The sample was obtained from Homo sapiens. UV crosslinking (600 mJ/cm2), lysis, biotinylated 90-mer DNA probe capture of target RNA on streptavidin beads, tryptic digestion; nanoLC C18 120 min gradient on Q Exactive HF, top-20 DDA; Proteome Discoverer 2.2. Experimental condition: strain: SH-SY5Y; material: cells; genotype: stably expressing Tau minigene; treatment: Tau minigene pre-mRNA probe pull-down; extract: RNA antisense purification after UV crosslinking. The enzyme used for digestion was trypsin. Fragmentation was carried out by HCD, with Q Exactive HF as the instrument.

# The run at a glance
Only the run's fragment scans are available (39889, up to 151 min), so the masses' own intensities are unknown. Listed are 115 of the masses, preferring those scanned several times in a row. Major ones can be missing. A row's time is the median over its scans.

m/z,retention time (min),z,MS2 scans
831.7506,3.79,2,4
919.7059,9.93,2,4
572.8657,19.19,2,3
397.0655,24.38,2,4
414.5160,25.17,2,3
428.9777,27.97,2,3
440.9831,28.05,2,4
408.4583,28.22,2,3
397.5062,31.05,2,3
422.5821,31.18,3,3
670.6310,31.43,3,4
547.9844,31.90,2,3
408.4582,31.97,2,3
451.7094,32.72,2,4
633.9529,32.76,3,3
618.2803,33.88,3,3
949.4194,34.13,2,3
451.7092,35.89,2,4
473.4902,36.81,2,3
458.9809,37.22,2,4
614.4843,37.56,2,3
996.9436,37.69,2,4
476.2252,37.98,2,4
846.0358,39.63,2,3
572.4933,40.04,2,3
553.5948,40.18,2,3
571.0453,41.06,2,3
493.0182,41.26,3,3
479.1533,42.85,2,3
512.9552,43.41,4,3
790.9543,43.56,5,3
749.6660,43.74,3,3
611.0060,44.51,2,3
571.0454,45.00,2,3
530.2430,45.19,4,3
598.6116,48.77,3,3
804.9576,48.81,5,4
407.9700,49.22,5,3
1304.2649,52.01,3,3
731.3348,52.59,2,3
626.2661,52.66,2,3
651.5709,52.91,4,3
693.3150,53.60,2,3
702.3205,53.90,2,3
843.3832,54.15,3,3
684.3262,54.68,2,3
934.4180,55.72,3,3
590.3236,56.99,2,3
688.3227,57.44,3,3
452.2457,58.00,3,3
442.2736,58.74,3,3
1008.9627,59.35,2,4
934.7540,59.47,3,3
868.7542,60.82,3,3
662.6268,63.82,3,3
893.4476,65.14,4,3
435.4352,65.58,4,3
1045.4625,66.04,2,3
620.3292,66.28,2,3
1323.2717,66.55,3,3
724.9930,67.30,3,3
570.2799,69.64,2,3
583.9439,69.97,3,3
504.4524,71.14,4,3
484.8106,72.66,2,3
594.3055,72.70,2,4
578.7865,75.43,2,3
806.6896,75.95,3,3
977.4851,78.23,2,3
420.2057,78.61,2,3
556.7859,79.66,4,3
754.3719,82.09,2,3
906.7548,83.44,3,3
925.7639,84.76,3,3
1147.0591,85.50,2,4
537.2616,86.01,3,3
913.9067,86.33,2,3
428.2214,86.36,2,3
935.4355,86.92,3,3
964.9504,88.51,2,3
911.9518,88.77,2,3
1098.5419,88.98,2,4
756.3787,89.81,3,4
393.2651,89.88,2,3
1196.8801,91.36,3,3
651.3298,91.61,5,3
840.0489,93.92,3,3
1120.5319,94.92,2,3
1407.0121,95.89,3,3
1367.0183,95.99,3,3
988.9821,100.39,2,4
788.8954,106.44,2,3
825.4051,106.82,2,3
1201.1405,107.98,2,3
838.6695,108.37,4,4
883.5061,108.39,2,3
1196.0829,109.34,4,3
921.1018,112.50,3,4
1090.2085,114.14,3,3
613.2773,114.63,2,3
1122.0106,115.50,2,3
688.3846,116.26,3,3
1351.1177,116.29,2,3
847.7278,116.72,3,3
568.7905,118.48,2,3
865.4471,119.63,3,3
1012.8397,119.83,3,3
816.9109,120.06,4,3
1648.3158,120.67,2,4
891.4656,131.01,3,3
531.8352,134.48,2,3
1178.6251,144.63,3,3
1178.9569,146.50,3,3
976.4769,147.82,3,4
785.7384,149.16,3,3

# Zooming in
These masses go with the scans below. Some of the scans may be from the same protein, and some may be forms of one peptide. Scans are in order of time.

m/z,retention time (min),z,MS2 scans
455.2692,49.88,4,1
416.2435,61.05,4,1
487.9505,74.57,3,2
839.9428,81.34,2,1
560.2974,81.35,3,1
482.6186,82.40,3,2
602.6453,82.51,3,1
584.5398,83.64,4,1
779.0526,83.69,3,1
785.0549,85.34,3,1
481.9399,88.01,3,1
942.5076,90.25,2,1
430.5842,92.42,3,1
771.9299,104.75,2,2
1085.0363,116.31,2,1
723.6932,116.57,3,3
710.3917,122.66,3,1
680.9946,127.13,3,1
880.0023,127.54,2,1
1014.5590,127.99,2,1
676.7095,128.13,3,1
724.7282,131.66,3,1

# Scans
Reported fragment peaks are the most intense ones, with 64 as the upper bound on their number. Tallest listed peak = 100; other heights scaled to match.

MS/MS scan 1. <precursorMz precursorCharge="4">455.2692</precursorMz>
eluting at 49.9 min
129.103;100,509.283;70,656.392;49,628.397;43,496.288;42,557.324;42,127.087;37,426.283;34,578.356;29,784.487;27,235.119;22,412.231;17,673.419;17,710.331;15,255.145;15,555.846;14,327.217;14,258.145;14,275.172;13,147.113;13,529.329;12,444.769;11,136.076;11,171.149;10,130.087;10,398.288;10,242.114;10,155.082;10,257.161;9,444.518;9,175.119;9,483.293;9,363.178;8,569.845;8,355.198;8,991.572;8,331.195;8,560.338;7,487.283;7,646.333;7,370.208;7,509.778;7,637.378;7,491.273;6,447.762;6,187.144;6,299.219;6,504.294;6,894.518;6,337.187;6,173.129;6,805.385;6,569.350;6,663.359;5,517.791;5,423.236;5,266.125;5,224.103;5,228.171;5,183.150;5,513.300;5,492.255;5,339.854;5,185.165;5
Annotation: none
Sequence: no confident match

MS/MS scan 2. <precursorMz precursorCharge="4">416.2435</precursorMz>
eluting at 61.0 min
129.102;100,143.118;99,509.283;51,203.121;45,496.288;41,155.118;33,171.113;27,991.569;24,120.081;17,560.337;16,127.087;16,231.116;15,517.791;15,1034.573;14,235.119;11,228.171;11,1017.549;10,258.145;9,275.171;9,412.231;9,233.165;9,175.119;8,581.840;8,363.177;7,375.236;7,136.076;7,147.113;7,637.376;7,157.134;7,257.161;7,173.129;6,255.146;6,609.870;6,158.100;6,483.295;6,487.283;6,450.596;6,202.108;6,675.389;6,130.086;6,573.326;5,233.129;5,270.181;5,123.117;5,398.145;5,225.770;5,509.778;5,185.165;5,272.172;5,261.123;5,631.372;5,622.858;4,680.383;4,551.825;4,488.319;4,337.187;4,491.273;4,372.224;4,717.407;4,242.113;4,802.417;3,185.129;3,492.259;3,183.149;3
Annotation:
- y1+, 147.113
- y2+, 275.171
- y3+, 412.231
- y4+, 509.283
- y4++, 255.146
- y5+, 680.383
- y9+, 1034.573
- y9++, 517.791
- y10++, 581.840
- y11++, 631.372
- b2+, 171.113
- b3+, 270.181
- y1-H2O+, 129.102
- y1-NH3+, 130.086
- y2-H2O+, 257.161
- y2-NH3+, 258.145
- y4-H2O+, 491.273
- y4-NH3+, 492.259
- y9-NH3+, 1017.549
- y10-NH3++, 573.326
- y11-NH3++, 622.858
- a2+, 143.118
- int. PGS, 242.113
- int. PHQ, 363.177
- int. SIK[Carbamyl], 372.224
Sequence: GLVMVKPGSIK[Carbamyl]PHQK
Confidence: 40%
Close rivals: GLVMVK[Carbamyl]PGSIKPHQK, probability 40%
Protein: Elongation factor Tu, mitochondrial (TUFM, P49411), if the peptide is right

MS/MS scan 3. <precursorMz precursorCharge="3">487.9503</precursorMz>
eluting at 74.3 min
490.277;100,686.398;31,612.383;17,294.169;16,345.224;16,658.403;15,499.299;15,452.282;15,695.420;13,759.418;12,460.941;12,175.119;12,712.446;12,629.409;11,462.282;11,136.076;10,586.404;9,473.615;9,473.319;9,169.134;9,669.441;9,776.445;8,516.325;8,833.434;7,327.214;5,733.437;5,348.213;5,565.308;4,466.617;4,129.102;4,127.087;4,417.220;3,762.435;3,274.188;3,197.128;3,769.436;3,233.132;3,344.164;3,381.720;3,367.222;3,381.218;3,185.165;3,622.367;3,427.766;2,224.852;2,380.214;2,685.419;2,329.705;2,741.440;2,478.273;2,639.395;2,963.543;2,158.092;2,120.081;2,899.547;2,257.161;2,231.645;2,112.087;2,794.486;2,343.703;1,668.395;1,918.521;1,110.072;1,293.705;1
Annotation:
- y1+, 175.119
- y2+, 274.188
- y3+, 345.224
- y4+, 516.325
- y5+, 629.409
- y6+, 776.445
- b3+, 327.214
- b4+, 490.277
- b5++, 294.169
- b6+, 686.398
- b6++, 343.703
- b7+, 833.434
- b7++, 417.220
- y1-NH3+, 158.092
- y2-NH3+, 257.161
- y4-NH3+, 499.299
- y5-NH3+, 612.383
- y6-CH4SO+, 712.446
- y6-NH3+, 759.418
- y6-NH3++, 380.214
- y8-NH3++, 478.273
- b2-NH3++, 127.087
- b7-CH4SO+, 769.436
- a4+, 462.282
- a6+, 658.403
- prec-CH4SO+++, 466.617
- int. PV-CO, 169.134
- int. PV, 197.128
- int. PVM[Oxidation], 344.164
- imm. R-NH3, 112.087
- imm. Y, 136.076
Sequence: RIGYPVM[Oxidation]IK[Carbamyl]AVR
Confidence: 90%
Protein: Methylcrotonoyl-CoA carboxylase subunit alpha, mitochondrial (MCCC1, Q96RQ3)

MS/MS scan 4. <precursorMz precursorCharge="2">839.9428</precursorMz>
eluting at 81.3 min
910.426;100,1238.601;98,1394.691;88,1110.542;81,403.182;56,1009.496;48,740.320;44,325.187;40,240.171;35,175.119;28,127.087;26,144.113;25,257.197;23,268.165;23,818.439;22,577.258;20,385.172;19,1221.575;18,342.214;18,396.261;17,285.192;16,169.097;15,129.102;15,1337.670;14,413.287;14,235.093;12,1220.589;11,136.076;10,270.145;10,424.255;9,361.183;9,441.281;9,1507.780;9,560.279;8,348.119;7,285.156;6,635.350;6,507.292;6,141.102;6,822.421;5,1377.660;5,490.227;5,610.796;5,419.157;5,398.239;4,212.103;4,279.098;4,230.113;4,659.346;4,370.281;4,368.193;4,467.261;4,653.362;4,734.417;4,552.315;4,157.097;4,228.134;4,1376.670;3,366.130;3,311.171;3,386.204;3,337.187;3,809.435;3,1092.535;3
Annotation:
- y1+, 175.119
- y3+, 361.183
- y4+, 490.227
- y5+, 577.258
- y6+, 740.320
- y8+, 910.426
- y9+, 1009.496
- y10+, 1110.542
- y11+, 1238.601
- y12+, 1337.670
- y13+, 1394.691
- y14+, 1507.780
- b2+, 285.192
- b3+, 342.214
- b4+, 441.281
- y10-H2O+, 1092.535
- y11-H2O+, 1220.589
- y11-NH3+, 1221.575
- y11-H2O++, 610.796
- y13-H2O+, 1376.670
- y13-NH3+, 1377.660
- b2-NH3+, 268.165
- b3-NH3+, 325.187
- b4-NH3+, 424.255
- b5-NH3+, 552.315
- b6-NH3+, 653.362
- a1+, 144.113
- a2+, 257.197
- a4+, 413.287
- int. GV-CO, 129.102
- int. GV, 157.097
- int. QT-H2O, 212.103
- int. VQ, 228.134
- int. QT, 230.113
- int. GVQ, 285.156
- int. GVQT, 386.204
- int. LGVQ, 398.239
- imm. Y, 136.076
Sequence: K[Carbamyl]LGVQTVAVYSEADR
Confidence: 90%
Protein: Methylcrotonoyl-CoA carboxylase subunit alpha, mitochondrial (MCCC1, Q96RQ3)

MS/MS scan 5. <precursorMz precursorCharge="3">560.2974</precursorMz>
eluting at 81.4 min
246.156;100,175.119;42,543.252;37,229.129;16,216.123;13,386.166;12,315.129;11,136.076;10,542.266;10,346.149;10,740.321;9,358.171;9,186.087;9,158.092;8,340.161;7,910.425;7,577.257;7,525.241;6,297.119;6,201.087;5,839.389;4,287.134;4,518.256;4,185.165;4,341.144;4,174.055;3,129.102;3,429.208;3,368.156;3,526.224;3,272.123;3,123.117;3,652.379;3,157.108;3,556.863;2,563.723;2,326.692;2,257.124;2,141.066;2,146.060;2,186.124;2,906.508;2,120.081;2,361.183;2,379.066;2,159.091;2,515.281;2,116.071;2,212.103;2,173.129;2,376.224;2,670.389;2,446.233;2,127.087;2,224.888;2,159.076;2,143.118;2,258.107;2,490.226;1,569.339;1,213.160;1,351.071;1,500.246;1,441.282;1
Same neutral mass as scan 4, in a different charge state and at about the same time. Shared peaks include scan 4's b4+, y1+, y3+, y4+, y5+, y6+ and y8+.
Annotation:
- y1+, 175.119
- y3+, 361.183
- y4+, 490.226
- y5+, 577.257
- y6+, 740.321
- y7+, 839.389
- y8+, 910.425
- b4+, 441.282
- b5+, 569.339
- b6+, 670.389
- y1-H2O+, 157.108
- y1-NH3+, 158.092
- b6-H2O+, 652.379
- b6-H2O++, 326.692
- b7-H2O++, 376.224
- imm. Y, 136.076
Sequence: K[Carbamyl]LGVQTVAVYSEADR
Confidence: 85%
Protein: Methylcrotonoyl-CoA carboxylase subunit alpha, mitochondrial (MCCC1, Q96RQ3)

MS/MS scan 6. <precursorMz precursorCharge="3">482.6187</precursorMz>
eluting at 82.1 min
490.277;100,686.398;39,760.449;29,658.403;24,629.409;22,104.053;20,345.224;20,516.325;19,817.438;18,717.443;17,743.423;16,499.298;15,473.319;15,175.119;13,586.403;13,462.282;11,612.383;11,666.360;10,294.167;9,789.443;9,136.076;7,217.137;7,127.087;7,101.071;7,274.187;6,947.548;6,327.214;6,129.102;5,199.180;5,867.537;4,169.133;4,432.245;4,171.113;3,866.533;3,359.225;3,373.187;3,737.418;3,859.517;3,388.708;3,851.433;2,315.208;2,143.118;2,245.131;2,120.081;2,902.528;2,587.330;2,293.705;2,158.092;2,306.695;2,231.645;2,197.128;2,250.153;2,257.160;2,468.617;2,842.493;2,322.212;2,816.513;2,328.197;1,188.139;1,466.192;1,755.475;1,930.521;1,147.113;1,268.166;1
Compared with scan 3, this peptide measures about 15.99 Da lighter. Shared peaks include that scan's b4+, b5++, b6+, y1+, y2+, y3+, y4+ and y5+. Moved by the same mass: scan 3's b7+ to 817.438, y6+ to 760.449.
Annotation:
- y1+, 175.119
- y2+, 274.187
- y3+, 345.224
- y4+, 516.325
- y5+, 629.409
- y5++, 315.208
- y6+, 760.449
- y7+, 859.517
- b3+, 327.214
- b4+, 490.277
- b5+, 587.330
- b5++, 294.167
- b6+, 686.398
- b7+, 817.438
- b8+, 930.521
- y1-NH3+, 158.092
- y2-NH3+, 257.160
- y3-NH3+, 328.197
- y4-NH3+, 499.298
- y4-NH3++, 250.153
- y5-NH3+, 612.383
- y5-NH3++, 306.695
- y6-NH3+, 743.423
- y7-NH3+, 842.493
- b2-NH3++, 127.087
- a4+, 462.282
- a6+, 658.403
- a7+, 789.443
- a8+, 902.528
- int. IG-CO, 143.118
- int. PV-CO, 169.133
- int. IG, 171.113
- int. PV, 197.128
- int. MI-CO, 217.137
- int. MI, 245.131
- imm. M, 104.053
- imm. Y, 136.076
Sequence: RIGYPVMIK[Carbamyl]AVR
Confidence: 90%
Protein: Methylcrotonoyl-CoA carboxylase subunit alpha, mitochondrial (MCCC1, Q96RQ3)

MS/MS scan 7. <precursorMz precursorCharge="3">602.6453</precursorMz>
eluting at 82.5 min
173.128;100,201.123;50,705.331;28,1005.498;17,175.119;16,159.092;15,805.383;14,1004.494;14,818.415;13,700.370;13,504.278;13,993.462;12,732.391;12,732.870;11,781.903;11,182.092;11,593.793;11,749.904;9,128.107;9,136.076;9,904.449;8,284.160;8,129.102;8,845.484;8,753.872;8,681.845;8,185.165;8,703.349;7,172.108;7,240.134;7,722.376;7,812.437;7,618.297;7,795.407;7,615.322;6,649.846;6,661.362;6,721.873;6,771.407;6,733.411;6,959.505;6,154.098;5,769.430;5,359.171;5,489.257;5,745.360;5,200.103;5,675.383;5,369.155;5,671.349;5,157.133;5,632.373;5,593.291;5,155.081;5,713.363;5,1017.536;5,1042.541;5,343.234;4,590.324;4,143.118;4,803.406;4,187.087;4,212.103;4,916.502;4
Annotation:
- y1+, 175.119
- y4+, 504.278
- y5+, 675.383
- y6+, 812.437
- y7+, 959.505
- y9++, 618.297
- y11++, 703.349
- y12++, 753.872
- y13++, 803.406
- b2+, 201.123
- y6-NH3+, 795.407
- y8-CH4SO+, 1042.541
- y11-CH4SO++, 671.349
- y12-CH4SO++, 721.873
- y12-NH3++, 745.360
- y13-CH4SO++, 771.407
- a2+, 173.128
- y12-CH4SO++ isotope, 722.376
Sequence: TVVTGIEM[Oxidation]FHK[Carbamyl]SLER
Confidence: 85%
Protein: Elongation factor Tu, mitochondrial (TUFM, P49411)

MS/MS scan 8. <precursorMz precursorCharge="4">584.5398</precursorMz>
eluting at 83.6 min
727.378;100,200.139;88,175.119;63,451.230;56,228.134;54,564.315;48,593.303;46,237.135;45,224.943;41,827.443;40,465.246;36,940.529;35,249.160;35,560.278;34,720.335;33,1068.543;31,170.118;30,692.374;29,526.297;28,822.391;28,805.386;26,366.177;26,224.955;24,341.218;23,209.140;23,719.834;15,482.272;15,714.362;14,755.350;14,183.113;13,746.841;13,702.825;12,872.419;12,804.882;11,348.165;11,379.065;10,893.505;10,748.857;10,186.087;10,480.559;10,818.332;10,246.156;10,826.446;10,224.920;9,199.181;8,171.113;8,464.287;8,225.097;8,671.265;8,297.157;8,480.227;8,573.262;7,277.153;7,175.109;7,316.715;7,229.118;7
Annotation:
- y1+, 175.119
- y3+, 451.230
- y4+, 564.315
- y5+, 727.378
- y6+, 826.446
- y9+, 1068.543
- y12++, 720.335
- y12+++, 480.559
- y13++, 748.857
- y14++, 822.391
- b2+, 237.135
- b3+, 366.177
- b4+, 465.246
- b5+, 593.303
- b5++, 297.157
- b6+, 692.374
- b13++, 719.834
- b13+++, 480.227
- b14++, 755.350
- b15++, 804.882
- b3-H2O+, 348.165
- b14-NH3++, 746.841
- a2+, 209.140
- int. AV, 171.113
- int. NA, 186.087
- int. VQ-CO, 200.139
- int. VQ, 228.134
- int. VE, 229.118
- int. YL-CO, 249.160
- int. YL, 277.153
Sequence: HVEVQVFGD[Dehydrated]HHGNAVYLFER
Confidence: 85%
Protein: Methylcrotonoyl-CoA carboxylase subunit alpha, mitochondrial (MCCC1, Q96RQ3)

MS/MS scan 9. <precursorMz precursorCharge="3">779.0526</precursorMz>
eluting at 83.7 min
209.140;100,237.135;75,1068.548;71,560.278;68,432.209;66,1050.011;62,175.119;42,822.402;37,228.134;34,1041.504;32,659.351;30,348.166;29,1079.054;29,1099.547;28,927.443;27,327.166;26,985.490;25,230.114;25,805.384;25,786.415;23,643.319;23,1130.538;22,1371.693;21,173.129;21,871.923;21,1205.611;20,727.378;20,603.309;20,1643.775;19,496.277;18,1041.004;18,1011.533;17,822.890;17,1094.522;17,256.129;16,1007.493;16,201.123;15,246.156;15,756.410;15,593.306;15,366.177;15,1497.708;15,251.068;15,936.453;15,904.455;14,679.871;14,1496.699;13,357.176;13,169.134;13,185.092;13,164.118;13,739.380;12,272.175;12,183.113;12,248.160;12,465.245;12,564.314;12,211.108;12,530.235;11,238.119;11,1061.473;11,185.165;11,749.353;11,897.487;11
The same neutral mass as scan 8, at another charge and at about the same time. Recurring here: scan 8's b2+, b3+, b4+, b5+, y1+, y4+, y5+ and y9+.
Annotation:
- y1+, 175.119
- y4+, 564.314
- y5+, 727.378
- y7+, 897.487
- y8+, 1011.533
- y9+, 1068.548
- y10+, 1205.611
- y10++, 603.309
- y13+, 1496.699
- y14+, 1643.775
- y15++, 871.923
- y17++, 985.490
- y18++, 1050.011
- y19++, 1099.547
- b2+, 237.135
- b3+, 366.177
- b4+, 465.245
- b5+, 593.306
- b10+, 1130.538
- y16-NH3++, 927.443
- y18-H2O++, 1041.004
- y18-NH3++, 1041.504
- b3-H2O+, 348.166
- b18-H2O++, 1007.493
- a2+, 209.140
- int. VQ, 228.134
- int. EVQ, 357.176
- y13+ isotope, 1497.708
Sequence: HVEVQVFGD[Dehydrated]HHGNAVYLFER
Confidence: 85%
Protein: Methylcrotonoyl-CoA carboxylase subunit alpha, mitochondrial (MCCC1, Q96RQ3)

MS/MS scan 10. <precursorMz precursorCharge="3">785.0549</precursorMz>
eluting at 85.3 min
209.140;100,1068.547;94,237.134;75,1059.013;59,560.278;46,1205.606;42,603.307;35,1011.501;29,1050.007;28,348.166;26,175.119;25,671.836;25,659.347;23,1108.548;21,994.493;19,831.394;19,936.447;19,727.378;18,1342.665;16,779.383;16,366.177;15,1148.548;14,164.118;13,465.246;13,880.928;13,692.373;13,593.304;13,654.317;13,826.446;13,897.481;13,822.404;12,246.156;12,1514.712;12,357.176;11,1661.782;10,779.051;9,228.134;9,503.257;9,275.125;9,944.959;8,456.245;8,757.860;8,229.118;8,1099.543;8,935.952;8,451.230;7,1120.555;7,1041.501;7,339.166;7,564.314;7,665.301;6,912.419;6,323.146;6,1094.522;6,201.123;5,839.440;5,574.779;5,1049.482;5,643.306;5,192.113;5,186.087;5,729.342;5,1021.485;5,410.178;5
Against scan 9, the neutral mass is about 18.01 Da heavier. The peaks in common include scan 9's b5+, y1+, y4+, y5+, y7+, y9+, y10+ and y10++. Shifted by that mass, divided by the ion's charge: that scan's b10+ to 1148.548, y13+ to 1514.712, y14+ to 1661.782, y15++ to 880.928, y17++ to 994.493.
Annotation:
- y1+, 175.119
- y3+, 451.230
- y4+, 564.314
- y5+, 727.378
- y6+, 826.446
- y7+, 897.481
- y9+, 1068.547
- y10+, 1205.606
- y10++, 603.307
- y11+, 1342.665
- y11++, 671.836
- y12++, 729.342
- y13+, 1514.712
- y13++, 757.860
- y14+, 1661.782
- y14++, 831.394
- y15++, 880.928
- y16++, 944.959
- y17++, 994.493
- y18++, 1059.013
- y19++, 1108.548
- b2+, 237.134
- b3+, 366.177
- b4+, 465.246
- b5+, 593.304
- b6+, 692.373
- b7+, 839.440
- b10+, 1148.548
- b10++, 574.779
- b11++, 643.306
- y16-H2O++, 935.952
- y16-NH3++, 936.447
- y18-H2O++, 1050.007
- y19-H2O++, 1099.543
- b3-H2O+, 348.166
- a2+, 209.140
- a10+, 1120.555
- prec-H2O+++, 779.051
- prec-NH3+++, 779.383
- int. NA, 186.087
- int. VE-CO, 201.123
- int. VQ, 228.134
- int. VE, 229.118
- int. HH, 275.125
- int. EVQ-H2O, 339.166
- int. EVQ, 357.176
- int. VEVQ, 456.245
Sequence: HVEVQVFGDHHGNAVYLFER
Confidence: 99%
Protein: Methylcrotonoyl-CoA carboxylase subunit alpha, mitochondrial (MCCC1, Q96RQ3)

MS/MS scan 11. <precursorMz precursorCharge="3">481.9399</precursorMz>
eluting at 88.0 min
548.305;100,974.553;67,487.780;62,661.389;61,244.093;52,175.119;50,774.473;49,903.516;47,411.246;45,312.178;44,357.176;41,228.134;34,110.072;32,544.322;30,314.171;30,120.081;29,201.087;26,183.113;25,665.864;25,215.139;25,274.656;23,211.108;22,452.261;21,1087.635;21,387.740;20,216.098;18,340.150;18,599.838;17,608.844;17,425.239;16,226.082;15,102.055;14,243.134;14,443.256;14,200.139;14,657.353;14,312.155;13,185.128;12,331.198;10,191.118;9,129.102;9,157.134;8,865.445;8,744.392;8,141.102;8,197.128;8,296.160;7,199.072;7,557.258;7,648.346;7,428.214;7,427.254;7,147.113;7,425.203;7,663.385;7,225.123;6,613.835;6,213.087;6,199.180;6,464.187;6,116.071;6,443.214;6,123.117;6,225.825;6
Annotation:
- y1+, 147.113
- y5+, 661.389
- y5++, 331.198
- y6+, 774.473
- y6++, 387.740
- y7+, 903.516
- y7++, 452.261
- y8+, 974.553
- y8++, 487.780
- y9+, 1087.635
- y9++, 544.322
- b2+, 244.093
- b3+, 357.176
- y1-H2O+, 129.102
- y7-H2O++, 443.256
- b2-H2O+, 226.082
- b3-NH3+, 340.150
- a1+, 102.055
- a2+, 216.098
- int. IA-CO, 157.134
- int. IA, 185.128
- int. NL-CO, 200.139
- int. AE, 201.087
- int. EL-CO, 215.139
- int. EL-H2O, 225.123
- int. NL, 228.134
- int. EL, 243.134
- int. IAE-H2O, 296.160
- int. IAE, 314.171
- int. LIAE, 427.254
- int. AELE, 443.214
Sequence: ENLIAELEEKKK
Confidence: 99%
Protein: Sin3 histone deacetylase corepressor complex component SDS3 (SUDS3, Q9H7L9)

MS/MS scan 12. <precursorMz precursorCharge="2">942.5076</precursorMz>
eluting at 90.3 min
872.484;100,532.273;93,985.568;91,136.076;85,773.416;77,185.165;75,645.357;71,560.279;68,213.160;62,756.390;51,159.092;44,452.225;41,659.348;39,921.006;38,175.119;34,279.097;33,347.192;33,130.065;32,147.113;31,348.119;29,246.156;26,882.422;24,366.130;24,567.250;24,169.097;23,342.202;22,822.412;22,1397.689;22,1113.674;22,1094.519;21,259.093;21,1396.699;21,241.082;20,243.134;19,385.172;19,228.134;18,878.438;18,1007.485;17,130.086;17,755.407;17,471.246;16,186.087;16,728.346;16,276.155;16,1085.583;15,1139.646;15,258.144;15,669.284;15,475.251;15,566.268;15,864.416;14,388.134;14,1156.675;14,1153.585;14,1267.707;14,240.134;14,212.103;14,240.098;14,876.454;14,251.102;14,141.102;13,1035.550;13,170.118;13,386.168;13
Annotation:
- y1+, 147.113
- y2+, 276.155
- y3+, 347.192
- y4+, 475.251
- y5+, 532.273
- y6+, 645.357
- y7+, 773.416
- y8+, 872.484
- y9+, 985.568
- y10+, 1156.675
- b2+, 213.160
- b3+, 342.202
- b4+, 471.246
- b6+, 728.346
- y1-NH3+, 130.086
- y2-H2O+, 258.144
- y7-H2O+, 755.407
- y7-NH3+, 756.390
- y10-NH3+, 1139.646
- y11-NH3+, 1267.707
- b7-NH3+, 882.422
- a2+, 185.165
- int. GQ, 186.087
- int. VQ, 228.134
- int. EE-H2O, 241.082
- int. LE, 243.134
- int. EE, 259.093
- int. GQAE, 386.168
- int. EEE, 388.134
Sequence: VLEEEQK[Carbamyl]LVQLGQAEK
Confidence: 90%
Protein: Ubiquinone biosynthesis protein COQ9, mitochondrial (COQ9, O75208)

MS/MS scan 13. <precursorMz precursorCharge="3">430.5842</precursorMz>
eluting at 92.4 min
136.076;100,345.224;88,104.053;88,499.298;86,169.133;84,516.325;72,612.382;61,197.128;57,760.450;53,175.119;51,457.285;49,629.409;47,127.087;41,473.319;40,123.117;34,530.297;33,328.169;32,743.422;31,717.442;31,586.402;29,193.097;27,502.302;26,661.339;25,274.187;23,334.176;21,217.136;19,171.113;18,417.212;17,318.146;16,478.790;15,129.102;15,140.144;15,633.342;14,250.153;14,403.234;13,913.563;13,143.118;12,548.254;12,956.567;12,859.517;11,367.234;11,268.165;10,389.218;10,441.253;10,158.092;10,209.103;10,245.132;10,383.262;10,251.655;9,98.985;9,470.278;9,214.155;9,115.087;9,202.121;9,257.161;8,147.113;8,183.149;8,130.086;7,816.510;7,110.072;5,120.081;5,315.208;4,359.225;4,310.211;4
Compared with scan 6, the neutral mass is about 156.10 Da lighter. Shared peaks include scan 6's y1+, y2+, y3+, y4+, y5+, y5++, y6+ and y7+. Shifted by that mass: scan 6's b3+ to 171.113 (b2+ here), b4+ to 334.176 (b3+ here), b6+ to 530.297 (b5+ here), b7+ to 661.339 (b6+ here).
Annotation:
- y1+, 175.119
- y2+, 274.187
- y3+, 345.224
- y4+, 516.325
- y5+, 629.409
- y5++, 315.208
- y6+, 760.450
- y7+, 859.517
- y8+, 956.567
- y8++, 478.790
- b2+, 171.113
- b3+, 334.176
- b5+, 530.297
- b6+, 661.339
- y1-NH3+, 158.092
- y2-NH3+, 257.161
- y4-NH3+, 499.298
- y4-NH3++, 250.153
- y5-NH3+, 612.382
- y6-NH3+, 743.422
- y8-NH3++, 470.278
- a2+, 143.118
- a5+, 502.302
- a6+, 633.342
- int. PV-CO, 169.133
- int. PV, 197.128
- int. MI-CO, 217.136
- int. MI, 245.132
- int. GYP, 318.146
- int. PVM, 328.169
- int. GYPV, 417.212
- int. PVMI, 441.253
- imm. M, 104.053
- imm. Y, 136.076
Sequence: IGYPVMIK[Carbamyl]AVR
Confidence: 90%
Protein: Methylcrotonoyl-CoA carboxylase subunit alpha, mitochondrial (MCCC1, Q96RQ3)

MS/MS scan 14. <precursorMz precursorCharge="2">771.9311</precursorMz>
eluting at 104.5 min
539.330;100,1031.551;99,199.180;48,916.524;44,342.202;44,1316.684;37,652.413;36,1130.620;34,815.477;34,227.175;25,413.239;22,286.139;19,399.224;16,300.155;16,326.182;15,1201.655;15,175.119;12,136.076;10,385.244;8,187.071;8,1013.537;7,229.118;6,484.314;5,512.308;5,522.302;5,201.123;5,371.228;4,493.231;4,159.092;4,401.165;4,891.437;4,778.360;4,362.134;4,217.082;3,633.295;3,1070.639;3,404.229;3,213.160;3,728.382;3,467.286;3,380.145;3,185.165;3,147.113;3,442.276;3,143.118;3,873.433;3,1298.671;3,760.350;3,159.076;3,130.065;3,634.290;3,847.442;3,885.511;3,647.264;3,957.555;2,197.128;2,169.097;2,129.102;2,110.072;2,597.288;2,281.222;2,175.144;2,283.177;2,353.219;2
Annotation:
- y1+, 175.119
- y4+, 442.276
- y5+, 539.330
- y6+, 652.413
- y7+, 815.477
- y8+, 916.524
- y9+, 1031.551
- y10+, 1130.620
- y11+, 1201.655
- y12+, 1316.684
- b2+, 227.175
- b3+, 342.202
- b4+, 413.239
- b5+, 512.308
- b7+, 728.382
- b8+, 891.437
- y3-NH3+, 326.182
- y5-NH3+, 522.302
- y9-H2O+, 1013.537
- y12-H2O+, 1298.671
- b8-H2O+, 873.433
- a2+, 199.180
- a4+, 385.244
- a5+, 484.314
- int. DA-CO, 159.076
- int. PA, 169.097
- int. DA, 187.071
- int. PV, 197.128
- int. LD-CO, 201.123
- int. DT, 217.082
- int. LD, 229.118
- int. DAV, 286.139
- int. LDA, 300.155
- int. DTY-H2O, 362.134
- int. DTY, 380.145
- int. LDAV, 399.224
- int. DAVD, 401.165
- int. DTYI, 493.231
- imm. Y, 136.076
Sequence: LLDAVDTYIPVPAR
Confidence: 99%
Protein: Elongation factor Tu, mitochondrial (TUFM, P49411)

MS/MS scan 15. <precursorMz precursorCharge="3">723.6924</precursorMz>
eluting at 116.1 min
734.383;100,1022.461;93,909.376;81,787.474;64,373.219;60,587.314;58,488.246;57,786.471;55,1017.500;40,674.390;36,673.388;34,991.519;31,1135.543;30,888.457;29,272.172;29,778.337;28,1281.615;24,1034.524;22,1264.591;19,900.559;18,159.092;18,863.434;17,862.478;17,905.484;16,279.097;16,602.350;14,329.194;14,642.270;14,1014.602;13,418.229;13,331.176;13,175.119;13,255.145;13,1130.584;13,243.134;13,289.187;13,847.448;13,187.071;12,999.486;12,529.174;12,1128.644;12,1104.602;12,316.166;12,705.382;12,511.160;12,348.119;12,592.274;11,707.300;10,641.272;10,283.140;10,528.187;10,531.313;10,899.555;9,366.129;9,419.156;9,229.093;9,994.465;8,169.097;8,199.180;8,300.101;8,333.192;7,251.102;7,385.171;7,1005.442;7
Annotation:
- y1+, 175.119
- y2+, 272.172
- y3+, 373.219
- y4+, 488.246
- y5+, 587.314
- y6+, 734.383
- y7+, 905.484
- y8+, 1034.524
- b5+, 592.274
- b6+, 707.300
- b7+, 778.337
- b8+, 909.376
- b9+, 1022.461
- b10+, 1135.543
- b11+, 1264.591
- y2-NH3+, 255.145
- y7-NH3+, 888.457
- y8-NH3+, 1017.500
- y9-NH3+, 1130.584
- b9-NH3+, 1005.442
- a9+, 994.465
- int. DA, 187.071
- int. IE, 243.134
Sequence: KSFNDDAMLIEK[Carbamyl]FVDTPR
Confidence: 90%
Protein: Methylcrotonoyl-CoA carboxylase subunit alpha, mitochondrial (MCCC1, Q96RQ3)

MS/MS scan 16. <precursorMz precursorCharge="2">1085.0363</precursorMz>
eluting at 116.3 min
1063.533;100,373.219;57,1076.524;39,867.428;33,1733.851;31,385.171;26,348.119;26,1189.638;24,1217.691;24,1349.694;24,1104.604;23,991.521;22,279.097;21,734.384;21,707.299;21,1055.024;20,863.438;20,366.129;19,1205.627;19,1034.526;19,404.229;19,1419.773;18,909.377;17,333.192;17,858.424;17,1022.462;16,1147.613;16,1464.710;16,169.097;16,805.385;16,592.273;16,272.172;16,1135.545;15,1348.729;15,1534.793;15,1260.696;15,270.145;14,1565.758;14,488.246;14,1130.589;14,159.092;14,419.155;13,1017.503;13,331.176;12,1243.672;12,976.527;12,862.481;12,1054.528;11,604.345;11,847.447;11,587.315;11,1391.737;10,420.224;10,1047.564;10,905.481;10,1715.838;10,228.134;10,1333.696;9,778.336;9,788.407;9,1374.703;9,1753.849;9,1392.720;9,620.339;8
The same neutral mass as scan 15, in a different charge state and at about the same time. The peaks in common include scan 15's b10+, y2+, y3+, y4+, y5+, y6+, y7+ and y8+.
Annotation:
- y2+, 272.172
- y3+, 373.219
- y4+, 488.246
- y5+, 587.315
- y6+, 734.384
- y7+, 905.481
- y8+, 1034.526
- y9+, 1147.613
- y10+, 1260.696
- y11+, 1391.737
- b5+, 592.273
- b6+, 707.299
- b7+, 778.336
- b8+, 909.377
- b9+, 1022.462
- b10+, 1135.545
- y8-NH3+, 1017.503
- y9-NH3+, 1130.589
- y10-NH3+, 1243.672
- y11-NH3+, 1374.703
- prec-NH3++, 1076.524
Sequence: KSFNDDAMLIEK[Carbamyl]FVDTPR
Confidence: 90%
Protein: Methylcrotonoyl-CoA carboxylase subunit alpha, mitochondrial (MCCC1, Q96RQ3)

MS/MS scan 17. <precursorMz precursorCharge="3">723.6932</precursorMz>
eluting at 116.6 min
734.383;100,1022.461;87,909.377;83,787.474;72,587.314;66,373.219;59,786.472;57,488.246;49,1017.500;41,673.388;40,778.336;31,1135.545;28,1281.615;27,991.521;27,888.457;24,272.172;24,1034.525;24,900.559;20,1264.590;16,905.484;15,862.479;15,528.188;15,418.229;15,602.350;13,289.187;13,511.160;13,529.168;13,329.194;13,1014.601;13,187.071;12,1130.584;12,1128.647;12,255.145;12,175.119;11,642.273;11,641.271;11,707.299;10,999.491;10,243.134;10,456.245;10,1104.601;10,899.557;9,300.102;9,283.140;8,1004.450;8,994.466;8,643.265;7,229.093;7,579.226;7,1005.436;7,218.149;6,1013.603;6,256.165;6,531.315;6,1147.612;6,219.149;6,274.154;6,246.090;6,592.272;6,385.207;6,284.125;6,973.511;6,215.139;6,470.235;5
Same neutral mass as scan 16, at another charge and at about the same time. Shared peaks include that scan's y2+, y3+, y4+, y5+, y6+, y7+, y8+ and y9+.
Annotation:
- y1+, 175.119
- y2+, 272.172
- y3+, 373.219
- y4+, 488.246
- y5+, 587.314
- y6+, 734.383
- y7+, 905.484
- y8+, 1034.525
- y9+, 1147.612
- b5+, 592.272
- b6+, 707.299
- b7+, 778.336
- b8+, 909.377
- b9+, 1022.461
- b10+, 1135.545
- b11+, 1264.590
- y2-NH3+, 255.145
- y4-H2O+, 470.235
- y7-NH3+, 888.457
- y8-NH3+, 1017.500
- y9-NH3+, 1130.584
- b9-H2O+, 1004.450
- b9-NH3+, 1005.436
- a9+, 994.466
- int. DA, 187.071
- int. IE-CO, 215.139
- int. IE, 243.134
Sequence: KSFNDDAMLIEK[Carbamyl]FVDTPR
Confidence: 90%
Protein: Methylcrotonoyl-CoA carboxylase subunit alpha, mitochondrial (MCCC1, Q96RQ3)

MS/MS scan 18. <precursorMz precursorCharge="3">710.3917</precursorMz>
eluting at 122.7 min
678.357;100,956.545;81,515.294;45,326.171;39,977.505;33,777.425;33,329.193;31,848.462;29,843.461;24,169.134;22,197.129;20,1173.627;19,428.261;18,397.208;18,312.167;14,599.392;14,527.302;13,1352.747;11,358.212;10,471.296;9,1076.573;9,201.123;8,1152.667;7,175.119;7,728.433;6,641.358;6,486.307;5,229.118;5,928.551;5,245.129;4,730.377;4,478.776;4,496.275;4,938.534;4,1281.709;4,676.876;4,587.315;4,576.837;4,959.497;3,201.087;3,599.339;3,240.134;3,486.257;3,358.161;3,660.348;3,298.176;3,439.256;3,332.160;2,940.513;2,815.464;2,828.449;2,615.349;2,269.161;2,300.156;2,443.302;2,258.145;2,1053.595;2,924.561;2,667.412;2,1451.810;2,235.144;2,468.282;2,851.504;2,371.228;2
Annotation:
- y1+, 175.119
- y3+, 329.193
- y4+, 428.261
- y5+, 515.294
- y6+, 678.357
- y7+, 777.425
- y8+, 848.462
- y9+, 977.505
- y10+, 1076.573
- y11+, 1173.627
- y11++, 587.315
- b2+, 229.118
- b3+, 358.161
- b4+, 486.257
- b6+, 730.377
- b7+, 843.461
- b8+, 956.545
- b8++, 478.776
- b9+, 1053.595
- b9++, 527.302
- b10+, 1152.667
- b10++, 576.837
- b11+, 1281.709
- b11++, 641.358
- b12+, 1352.747
- b12++, 676.876
- b13+, 1451.810
- y3-NH3+, 312.167
- y6-H2O+, 660.348
- y9-H2O+, 959.497
- b8-H2O+, 938.534
- b17-H2O++, 940.513
- a2+, 201.123
- a7+, 815.464
- a8+, 928.551
- int. PV-CO, 169.134
- int. PV, 197.129
- int. EA, 201.087
- int. EK-H2O, 240.134
- int. PF, 245.129
- int. EK, 258.145
- int. VEA, 300.156
- int. PVE, 326.171
- int. PFL, 358.212
- int. LEK, 371.228
- int. PVEA, 397.208
- int. LPVE, 439.256
- int. LEKP, 468.282
- int. PFLL, 471.296
- int. KPFL, 486.307
- int. PVEAV, 496.275
Sequence: DLEKPFLLPVEAVYSVPGR
Confidence: 99%
Protein: Elongation factor Tu, mitochondrial (TUFM, P49411)

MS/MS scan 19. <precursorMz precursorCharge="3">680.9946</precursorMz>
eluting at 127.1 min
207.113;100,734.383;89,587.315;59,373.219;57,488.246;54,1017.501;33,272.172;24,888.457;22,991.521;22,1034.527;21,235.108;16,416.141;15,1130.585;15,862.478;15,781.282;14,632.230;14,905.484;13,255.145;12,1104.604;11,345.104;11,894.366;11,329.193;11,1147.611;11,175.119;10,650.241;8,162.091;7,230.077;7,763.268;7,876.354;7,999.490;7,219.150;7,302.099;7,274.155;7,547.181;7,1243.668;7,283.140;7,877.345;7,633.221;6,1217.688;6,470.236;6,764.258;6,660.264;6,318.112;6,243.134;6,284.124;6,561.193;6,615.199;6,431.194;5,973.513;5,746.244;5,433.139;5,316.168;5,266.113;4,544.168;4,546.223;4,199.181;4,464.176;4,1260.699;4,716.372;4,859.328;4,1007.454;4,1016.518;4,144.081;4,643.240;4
Compared with scan 15, the neutral mass is about 128.09 Da lighter. The peaks in common include scan 15's y1+, y2+, y3+, y4+, y5+, y6+, y7+ and y8+. Shifted by that mass: scan 15's b5+ to 464.176 (b4+ here), b7+ to 650.241 (b6+ here), b8+ to 781.282 (b7+ here), b9+ to 894.366 (b8+ here), b10+ to 1007.454 (b9+ here).
Annotation:
- y1+, 175.119
- y2+, 272.172
- y3+, 373.219
- y4+, 488.246
- y5+, 587.315
- y6+, 734.383
- y7+, 905.484
- y8+, 1034.527
- y9+, 1147.611
- y10+, 1260.699
- b2+, 235.108
- b4+, 464.176
- b6+, 650.241
- b7+, 781.282
- b8+, 894.366
- b9+, 1007.454
- y2-NH3+, 255.145
- y4-H2O+, 470.236
- y6-H2O+, 716.372
- y7-NH3+, 888.457
- y8-H2O+, 1016.518
- y8-NH3+, 1017.501
- y9-NH3+, 1130.585
- y10-NH3+, 1243.668
- b5-H2O+, 561.193
- b6-H2O+, 632.230
- b6-NH3+, 633.221
- b7-H2O+, 763.268
- b7-NH3+, 764.258
- b8-H2O+, 876.354
- b8-NH3+, 877.345
- a2+, 207.113
- int. ND, 230.077
- int. IE, 243.134
- int. DDA, 302.099
- int. AML, 316.168
- int. DAM, 318.112
- int. NDD, 345.104
- int. NDDA, 416.141
- int. DAML, 431.194
- int. DDAM, 433.139
Sequence: SFNDDAMLIEK[Carbamyl]FVDTPR
Confidence: 90%
Protein: Methylcrotonoyl-CoA carboxylase subunit alpha, mitochondrial (MCCC1, Q96RQ3)

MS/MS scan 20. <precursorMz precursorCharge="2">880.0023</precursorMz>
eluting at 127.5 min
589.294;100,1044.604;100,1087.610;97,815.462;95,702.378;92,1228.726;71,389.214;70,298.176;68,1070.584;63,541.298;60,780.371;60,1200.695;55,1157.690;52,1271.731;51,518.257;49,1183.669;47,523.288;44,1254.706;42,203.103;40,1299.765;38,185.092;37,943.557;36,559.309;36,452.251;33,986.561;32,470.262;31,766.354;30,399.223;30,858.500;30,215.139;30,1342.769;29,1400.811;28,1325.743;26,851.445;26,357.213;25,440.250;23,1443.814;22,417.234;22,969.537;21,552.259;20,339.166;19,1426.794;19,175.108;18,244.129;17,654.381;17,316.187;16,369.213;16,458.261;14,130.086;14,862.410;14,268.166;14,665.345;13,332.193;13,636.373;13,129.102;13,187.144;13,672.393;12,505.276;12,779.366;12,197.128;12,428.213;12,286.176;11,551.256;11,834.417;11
Annotation:
- y4+, 332.193
- y5+, 389.214
- y6+, 518.257
- y7+, 589.294
- y8+, 702.378
- y9+, 815.462
- y10+, 986.561
- y11+, 1087.610
- y12+, 1200.695
- y13+, 1271.731
- y13++, 636.373
- y14+, 1342.769
- y15+, 1443.814
- b2+, 203.103
- b3+, 316.187
- b4+, 417.234
- b6+, 559.309
- b7+, 672.393
- y1-H2O+, 129.102
- y1-NH3+, 130.086
- y10-NH3+, 969.537
- y11-NH3+, 1070.584
- y12-NH3+, 1183.669
- y13-NH3+, 1254.706
- y14-NH3+, 1325.743
- y15-NH3+, 1426.794
- b2-H2O+, 185.092
- b3-H2O+, 298.176
- b4-H2O+, 399.223
- b5-H2O+, 470.262
- b6-H2O+, 541.298
- b7-H2O+, 654.381
- a2+, 175.108
- int. TL-CO, 187.144
- int. TL-H2O, 197.128
- int. TL, 215.139
- int. TAA, 244.129
- int. LTA-H2O, 268.166
- int. LTA, 286.176
- int. LTAA, 357.213
Sequence: TTLTAAITK[Carbamyl]ILAEGGGAK
Confidence: 90%
Protein: Elongation factor Tu, mitochondrial (TUFM, P49411)

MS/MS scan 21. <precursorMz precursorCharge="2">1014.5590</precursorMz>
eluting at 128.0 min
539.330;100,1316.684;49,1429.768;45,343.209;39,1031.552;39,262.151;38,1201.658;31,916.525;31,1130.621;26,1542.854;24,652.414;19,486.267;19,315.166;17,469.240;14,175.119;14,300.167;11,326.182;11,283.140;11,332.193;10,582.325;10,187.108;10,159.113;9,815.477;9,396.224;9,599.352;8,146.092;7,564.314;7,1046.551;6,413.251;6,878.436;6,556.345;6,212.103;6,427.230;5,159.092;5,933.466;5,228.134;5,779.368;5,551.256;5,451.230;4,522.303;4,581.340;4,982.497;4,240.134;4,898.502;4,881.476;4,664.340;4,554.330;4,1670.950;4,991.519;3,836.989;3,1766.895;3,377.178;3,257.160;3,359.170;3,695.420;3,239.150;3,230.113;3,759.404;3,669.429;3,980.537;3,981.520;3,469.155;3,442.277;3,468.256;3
Relative to scan 14, this peptide measures about 485.26 Da heavier. Recurring here: scan 14's y5+, y6+, y7+, y8+, y9+, y10+, y11+ and y12+. Moved by the same mass: scan 14's b4+ to 898.502 (b8+ here).
Annotation:
- y1+, 175.119
- y3+, 343.209
- y4+, 442.277
- y5+, 539.330
- y6+, 652.414
- y7+, 815.477
- y8+, 916.525
- y9+, 1031.552
- y10+, 1130.621
- y11+, 1201.658
- y12+, 1316.684
- y13+, 1429.768
- y14+, 1542.854
- b2+, 187.108
- b3+, 315.166
- b4+, 486.267
- b5+, 599.352
- b8+, 898.502
- y3-NH3+, 326.182
- y5-NH3+, 522.303
- b4-H2O+, 468.256
- b4-NH3+, 469.240
- b5-H2O+, 581.340
- b5-NH3+, 582.325
- b8-NH3+, 881.476
- b9-NH3+, 980.537
- a2+, 159.113
- int. VQ, 228.134
- int. QK[Carbamyl], 300.167
- int. QK[Carbamyl]L, 413.251
Sequence: SVQK[Carbamyl]LLDAVDTYIPVPAR
Confidence: 90%
Protein: Elongation factor Tu, mitochondrial (TUFM, P49411)

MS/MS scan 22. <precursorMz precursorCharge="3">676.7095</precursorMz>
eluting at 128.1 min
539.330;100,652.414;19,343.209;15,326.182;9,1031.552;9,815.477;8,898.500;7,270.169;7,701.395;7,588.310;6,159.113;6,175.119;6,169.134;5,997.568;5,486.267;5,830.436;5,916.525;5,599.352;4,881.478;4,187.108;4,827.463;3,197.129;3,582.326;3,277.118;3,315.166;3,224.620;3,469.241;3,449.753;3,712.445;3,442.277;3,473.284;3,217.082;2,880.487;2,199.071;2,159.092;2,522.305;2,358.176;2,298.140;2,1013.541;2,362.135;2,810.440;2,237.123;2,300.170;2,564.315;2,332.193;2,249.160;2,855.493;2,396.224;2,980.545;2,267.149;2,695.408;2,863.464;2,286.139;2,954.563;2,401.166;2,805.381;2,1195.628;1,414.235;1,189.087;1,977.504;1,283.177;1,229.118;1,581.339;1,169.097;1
The same neutral mass as scan 21, at another charge and at about the same time. Shared peaks include that scan's y1+, y3+, y4+, y5+, y6+, y7+, y8+ and y9+.
Annotation:
- y1+, 175.119
- y3+, 343.209
- y4+, 442.277
- y5+, 539.330
- y5++, 270.169
- y6+, 652.414
- y7+, 815.477
- y8+, 916.525
- y9+, 1031.552
- b2+, 187.108
- b3+, 315.166
- b4+, 486.267
- b5+, 599.352
- b7+, 827.463
- b7++, 414.235
- b8+, 898.500
- b8++, 449.753
- b9+, 997.568
- y3-NH3+, 326.182
- y5-NH3+, 522.305
- y9-H2O+, 1013.541
- b2-H2O+, 169.097
- b3-NH3+, 298.140
- b4-NH3+, 469.241
- b5-H2O+, 581.339
- b5-NH3+, 582.326
- b6-NH3+, 695.408
- b7-NH3+, 810.440
- b8-H2O+, 880.487
- b8-NH3+, 881.478
- b9-NH3+, 980.545
- b11-H2O+, 1195.628
- a2+, 159.113
- int. PV-CO, 169.134
- int. DT-CO, 189.087
- int. PV, 197.129
- int. DT-H2O, 199.071
- int. DT, 217.082
- int. LD, 229.118
- int. DAV, 286.139
- int. DAVD, 401.166
Sequence: SVQK[Carbamyl]LLDAVDTYIPVPAR
Confidence: 90%
Protein: Elongation factor Tu, mitochondrial (TUFM, P49411)

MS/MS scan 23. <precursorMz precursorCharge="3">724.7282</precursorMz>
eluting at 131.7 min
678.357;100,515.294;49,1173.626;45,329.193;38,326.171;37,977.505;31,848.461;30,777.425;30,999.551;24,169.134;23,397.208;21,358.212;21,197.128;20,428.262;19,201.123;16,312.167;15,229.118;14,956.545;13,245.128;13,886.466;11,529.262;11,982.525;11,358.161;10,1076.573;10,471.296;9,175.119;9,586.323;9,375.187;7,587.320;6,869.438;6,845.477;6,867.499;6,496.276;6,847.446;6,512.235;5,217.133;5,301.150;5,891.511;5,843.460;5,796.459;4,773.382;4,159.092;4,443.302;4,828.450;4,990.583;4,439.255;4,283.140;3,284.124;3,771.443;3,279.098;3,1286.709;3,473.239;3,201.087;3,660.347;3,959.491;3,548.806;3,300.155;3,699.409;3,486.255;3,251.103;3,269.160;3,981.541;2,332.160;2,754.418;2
Against scan 18, this peptide measures about 43.01 Da heavier. Recurring here: that scan's y5+, y6+, y7+, y8+, y9+, y10+, y11+ and y11++. Shifted by that mass, divided by the ion's charge: scan 18's b4+ to 529.262, b6+ to 773.382, b7+ to 886.466, b8+ to 999.551, b9++ to 548.806.
Annotation:
- y1+, 175.119
- y3+, 329.193
- y4+, 428.262
- y5+, 515.294
- y6+, 678.357
- y7+, 777.425
- y8+, 848.461
- y9+, 977.505
- y10+, 1076.573
- y11+, 1173.626
- y11++, 587.320
- y12+, 1286.709
- b2+, 229.118
- b3+, 358.161
- b4+, 529.262
- b6+, 773.382
- b7+, 886.466
- b8+, 999.551
- b9++, 548.806
- y3-NH3+, 312.167
- y6-H2O+, 660.347
- y9-H2O+, 959.491
- b4-NH3+, 512.235
- b7-NH3+, 869.438
- b8-H2O+, 981.541
- b8-NH3+, 982.525
- a2+, 201.123
- int. PV-CO, 169.134
- int. PV, 197.128
- int. EA, 201.087
- int. PF-CO, 217.133
- int. PF, 245.128
- int. YS, 251.103
- int. K[Carbamyl]P, 269.160
- int. EK[Carbamyl]-H2O, 283.140
- int. VEA, 300.155
- int. EK[Carbamyl], 301.150
- int. PVE, 326.171
- int. PFL, 358.212
- int. PVEA, 397.208
- int. LPVE, 439.255
- int. PFLL, 471.296
- int. PVEAV, 496.276
Sequence: DLEK[Carbamyl]PFLLPVEAVYSVPGR
Confidence: 90%
Protein: Elongation factor Tu, mitochondrial (TUFM, P49411)

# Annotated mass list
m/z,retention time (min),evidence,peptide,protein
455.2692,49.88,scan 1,unknown,-
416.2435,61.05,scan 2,GLVMVKPGSIK[Carbamyl]PHQK (only a guess),"TUFM, if the peptide is right"
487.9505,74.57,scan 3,RIGYPVM[Oxidation]IK[Carbamyl]AVR,MCCC1
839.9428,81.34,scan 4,K[Carbamyl]LGVQTVAVYSEADR,MCCC1
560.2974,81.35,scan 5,K[Carbamyl]LGVQTVAVYSEADR,MCCC1
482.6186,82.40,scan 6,RIGYPVMIK[Carbamyl]AVR,MCCC1
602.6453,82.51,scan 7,TVVTGIEM[Oxidation]FHK[Carbamyl]SLER,TUFM
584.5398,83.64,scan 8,HVEVQVFGD[Dehydrated]HHGNAVYLFER,MCCC1
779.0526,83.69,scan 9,HVEVQVFGD[Dehydrated]HHGNAVYLFER,MCCC1
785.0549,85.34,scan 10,HVEVQVFGDHHGNAVYLFER,MCCC1
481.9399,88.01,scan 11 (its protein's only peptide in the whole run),ENLIAELEEKKK,SUDS3 (rests on one peptide)
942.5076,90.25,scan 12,VLEEEQK[Carbamyl]LVQLGQAEK,COQ9
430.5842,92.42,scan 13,IGYPVMIK[Carbamyl]AVR,MCCC1
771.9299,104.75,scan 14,LLDAVDTYIPVPAR,TUFM
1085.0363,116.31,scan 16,KSFNDDAMLIEK[Carbamyl]FVDTPR,MCCC1
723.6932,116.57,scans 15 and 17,KSFNDDAMLIEK[Carbamyl]FVDTPR,MCCC1
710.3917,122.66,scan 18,DLEKPFLLPVEAVYSVPGR,TUFM
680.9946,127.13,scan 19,SFNDDAMLIEK[Carbamyl]FVDTPR,MCCC1
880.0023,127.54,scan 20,TTLTAAITK[Carbamyl]ILAEGGGAK,TUFM
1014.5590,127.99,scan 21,SVQK[Carbamyl]LLDAVDTYIPVPAR,TUFM
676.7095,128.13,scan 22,SVQK[Carbamyl]LLDAVDTYIPVPAR,TUFM
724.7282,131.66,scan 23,DLEK[Carbamyl]PFLLPVEAVYSVPGR,TUFM

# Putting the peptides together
- Scans 3, 4, 5, 6, 8, 9, 10, 13, 15, 16, 17 and 19: 6 peptides of Methylcrotonoyl-CoA carboxylase subunit alpha, mitochondrial (MCCC1, Q96RQ3). These scans cover residues 70-84, 197-208 and 237-274 of its 725 residues.
- Scans 7, 14, 18, 20, 21, 22 and 23: 5 peptides of Elongation factor Tu, mitochondrial (TUFM, P49411). These scans cover residues 74-91, 238-274 and 304-318 of its 455 residues. Scan 2 may belong here too.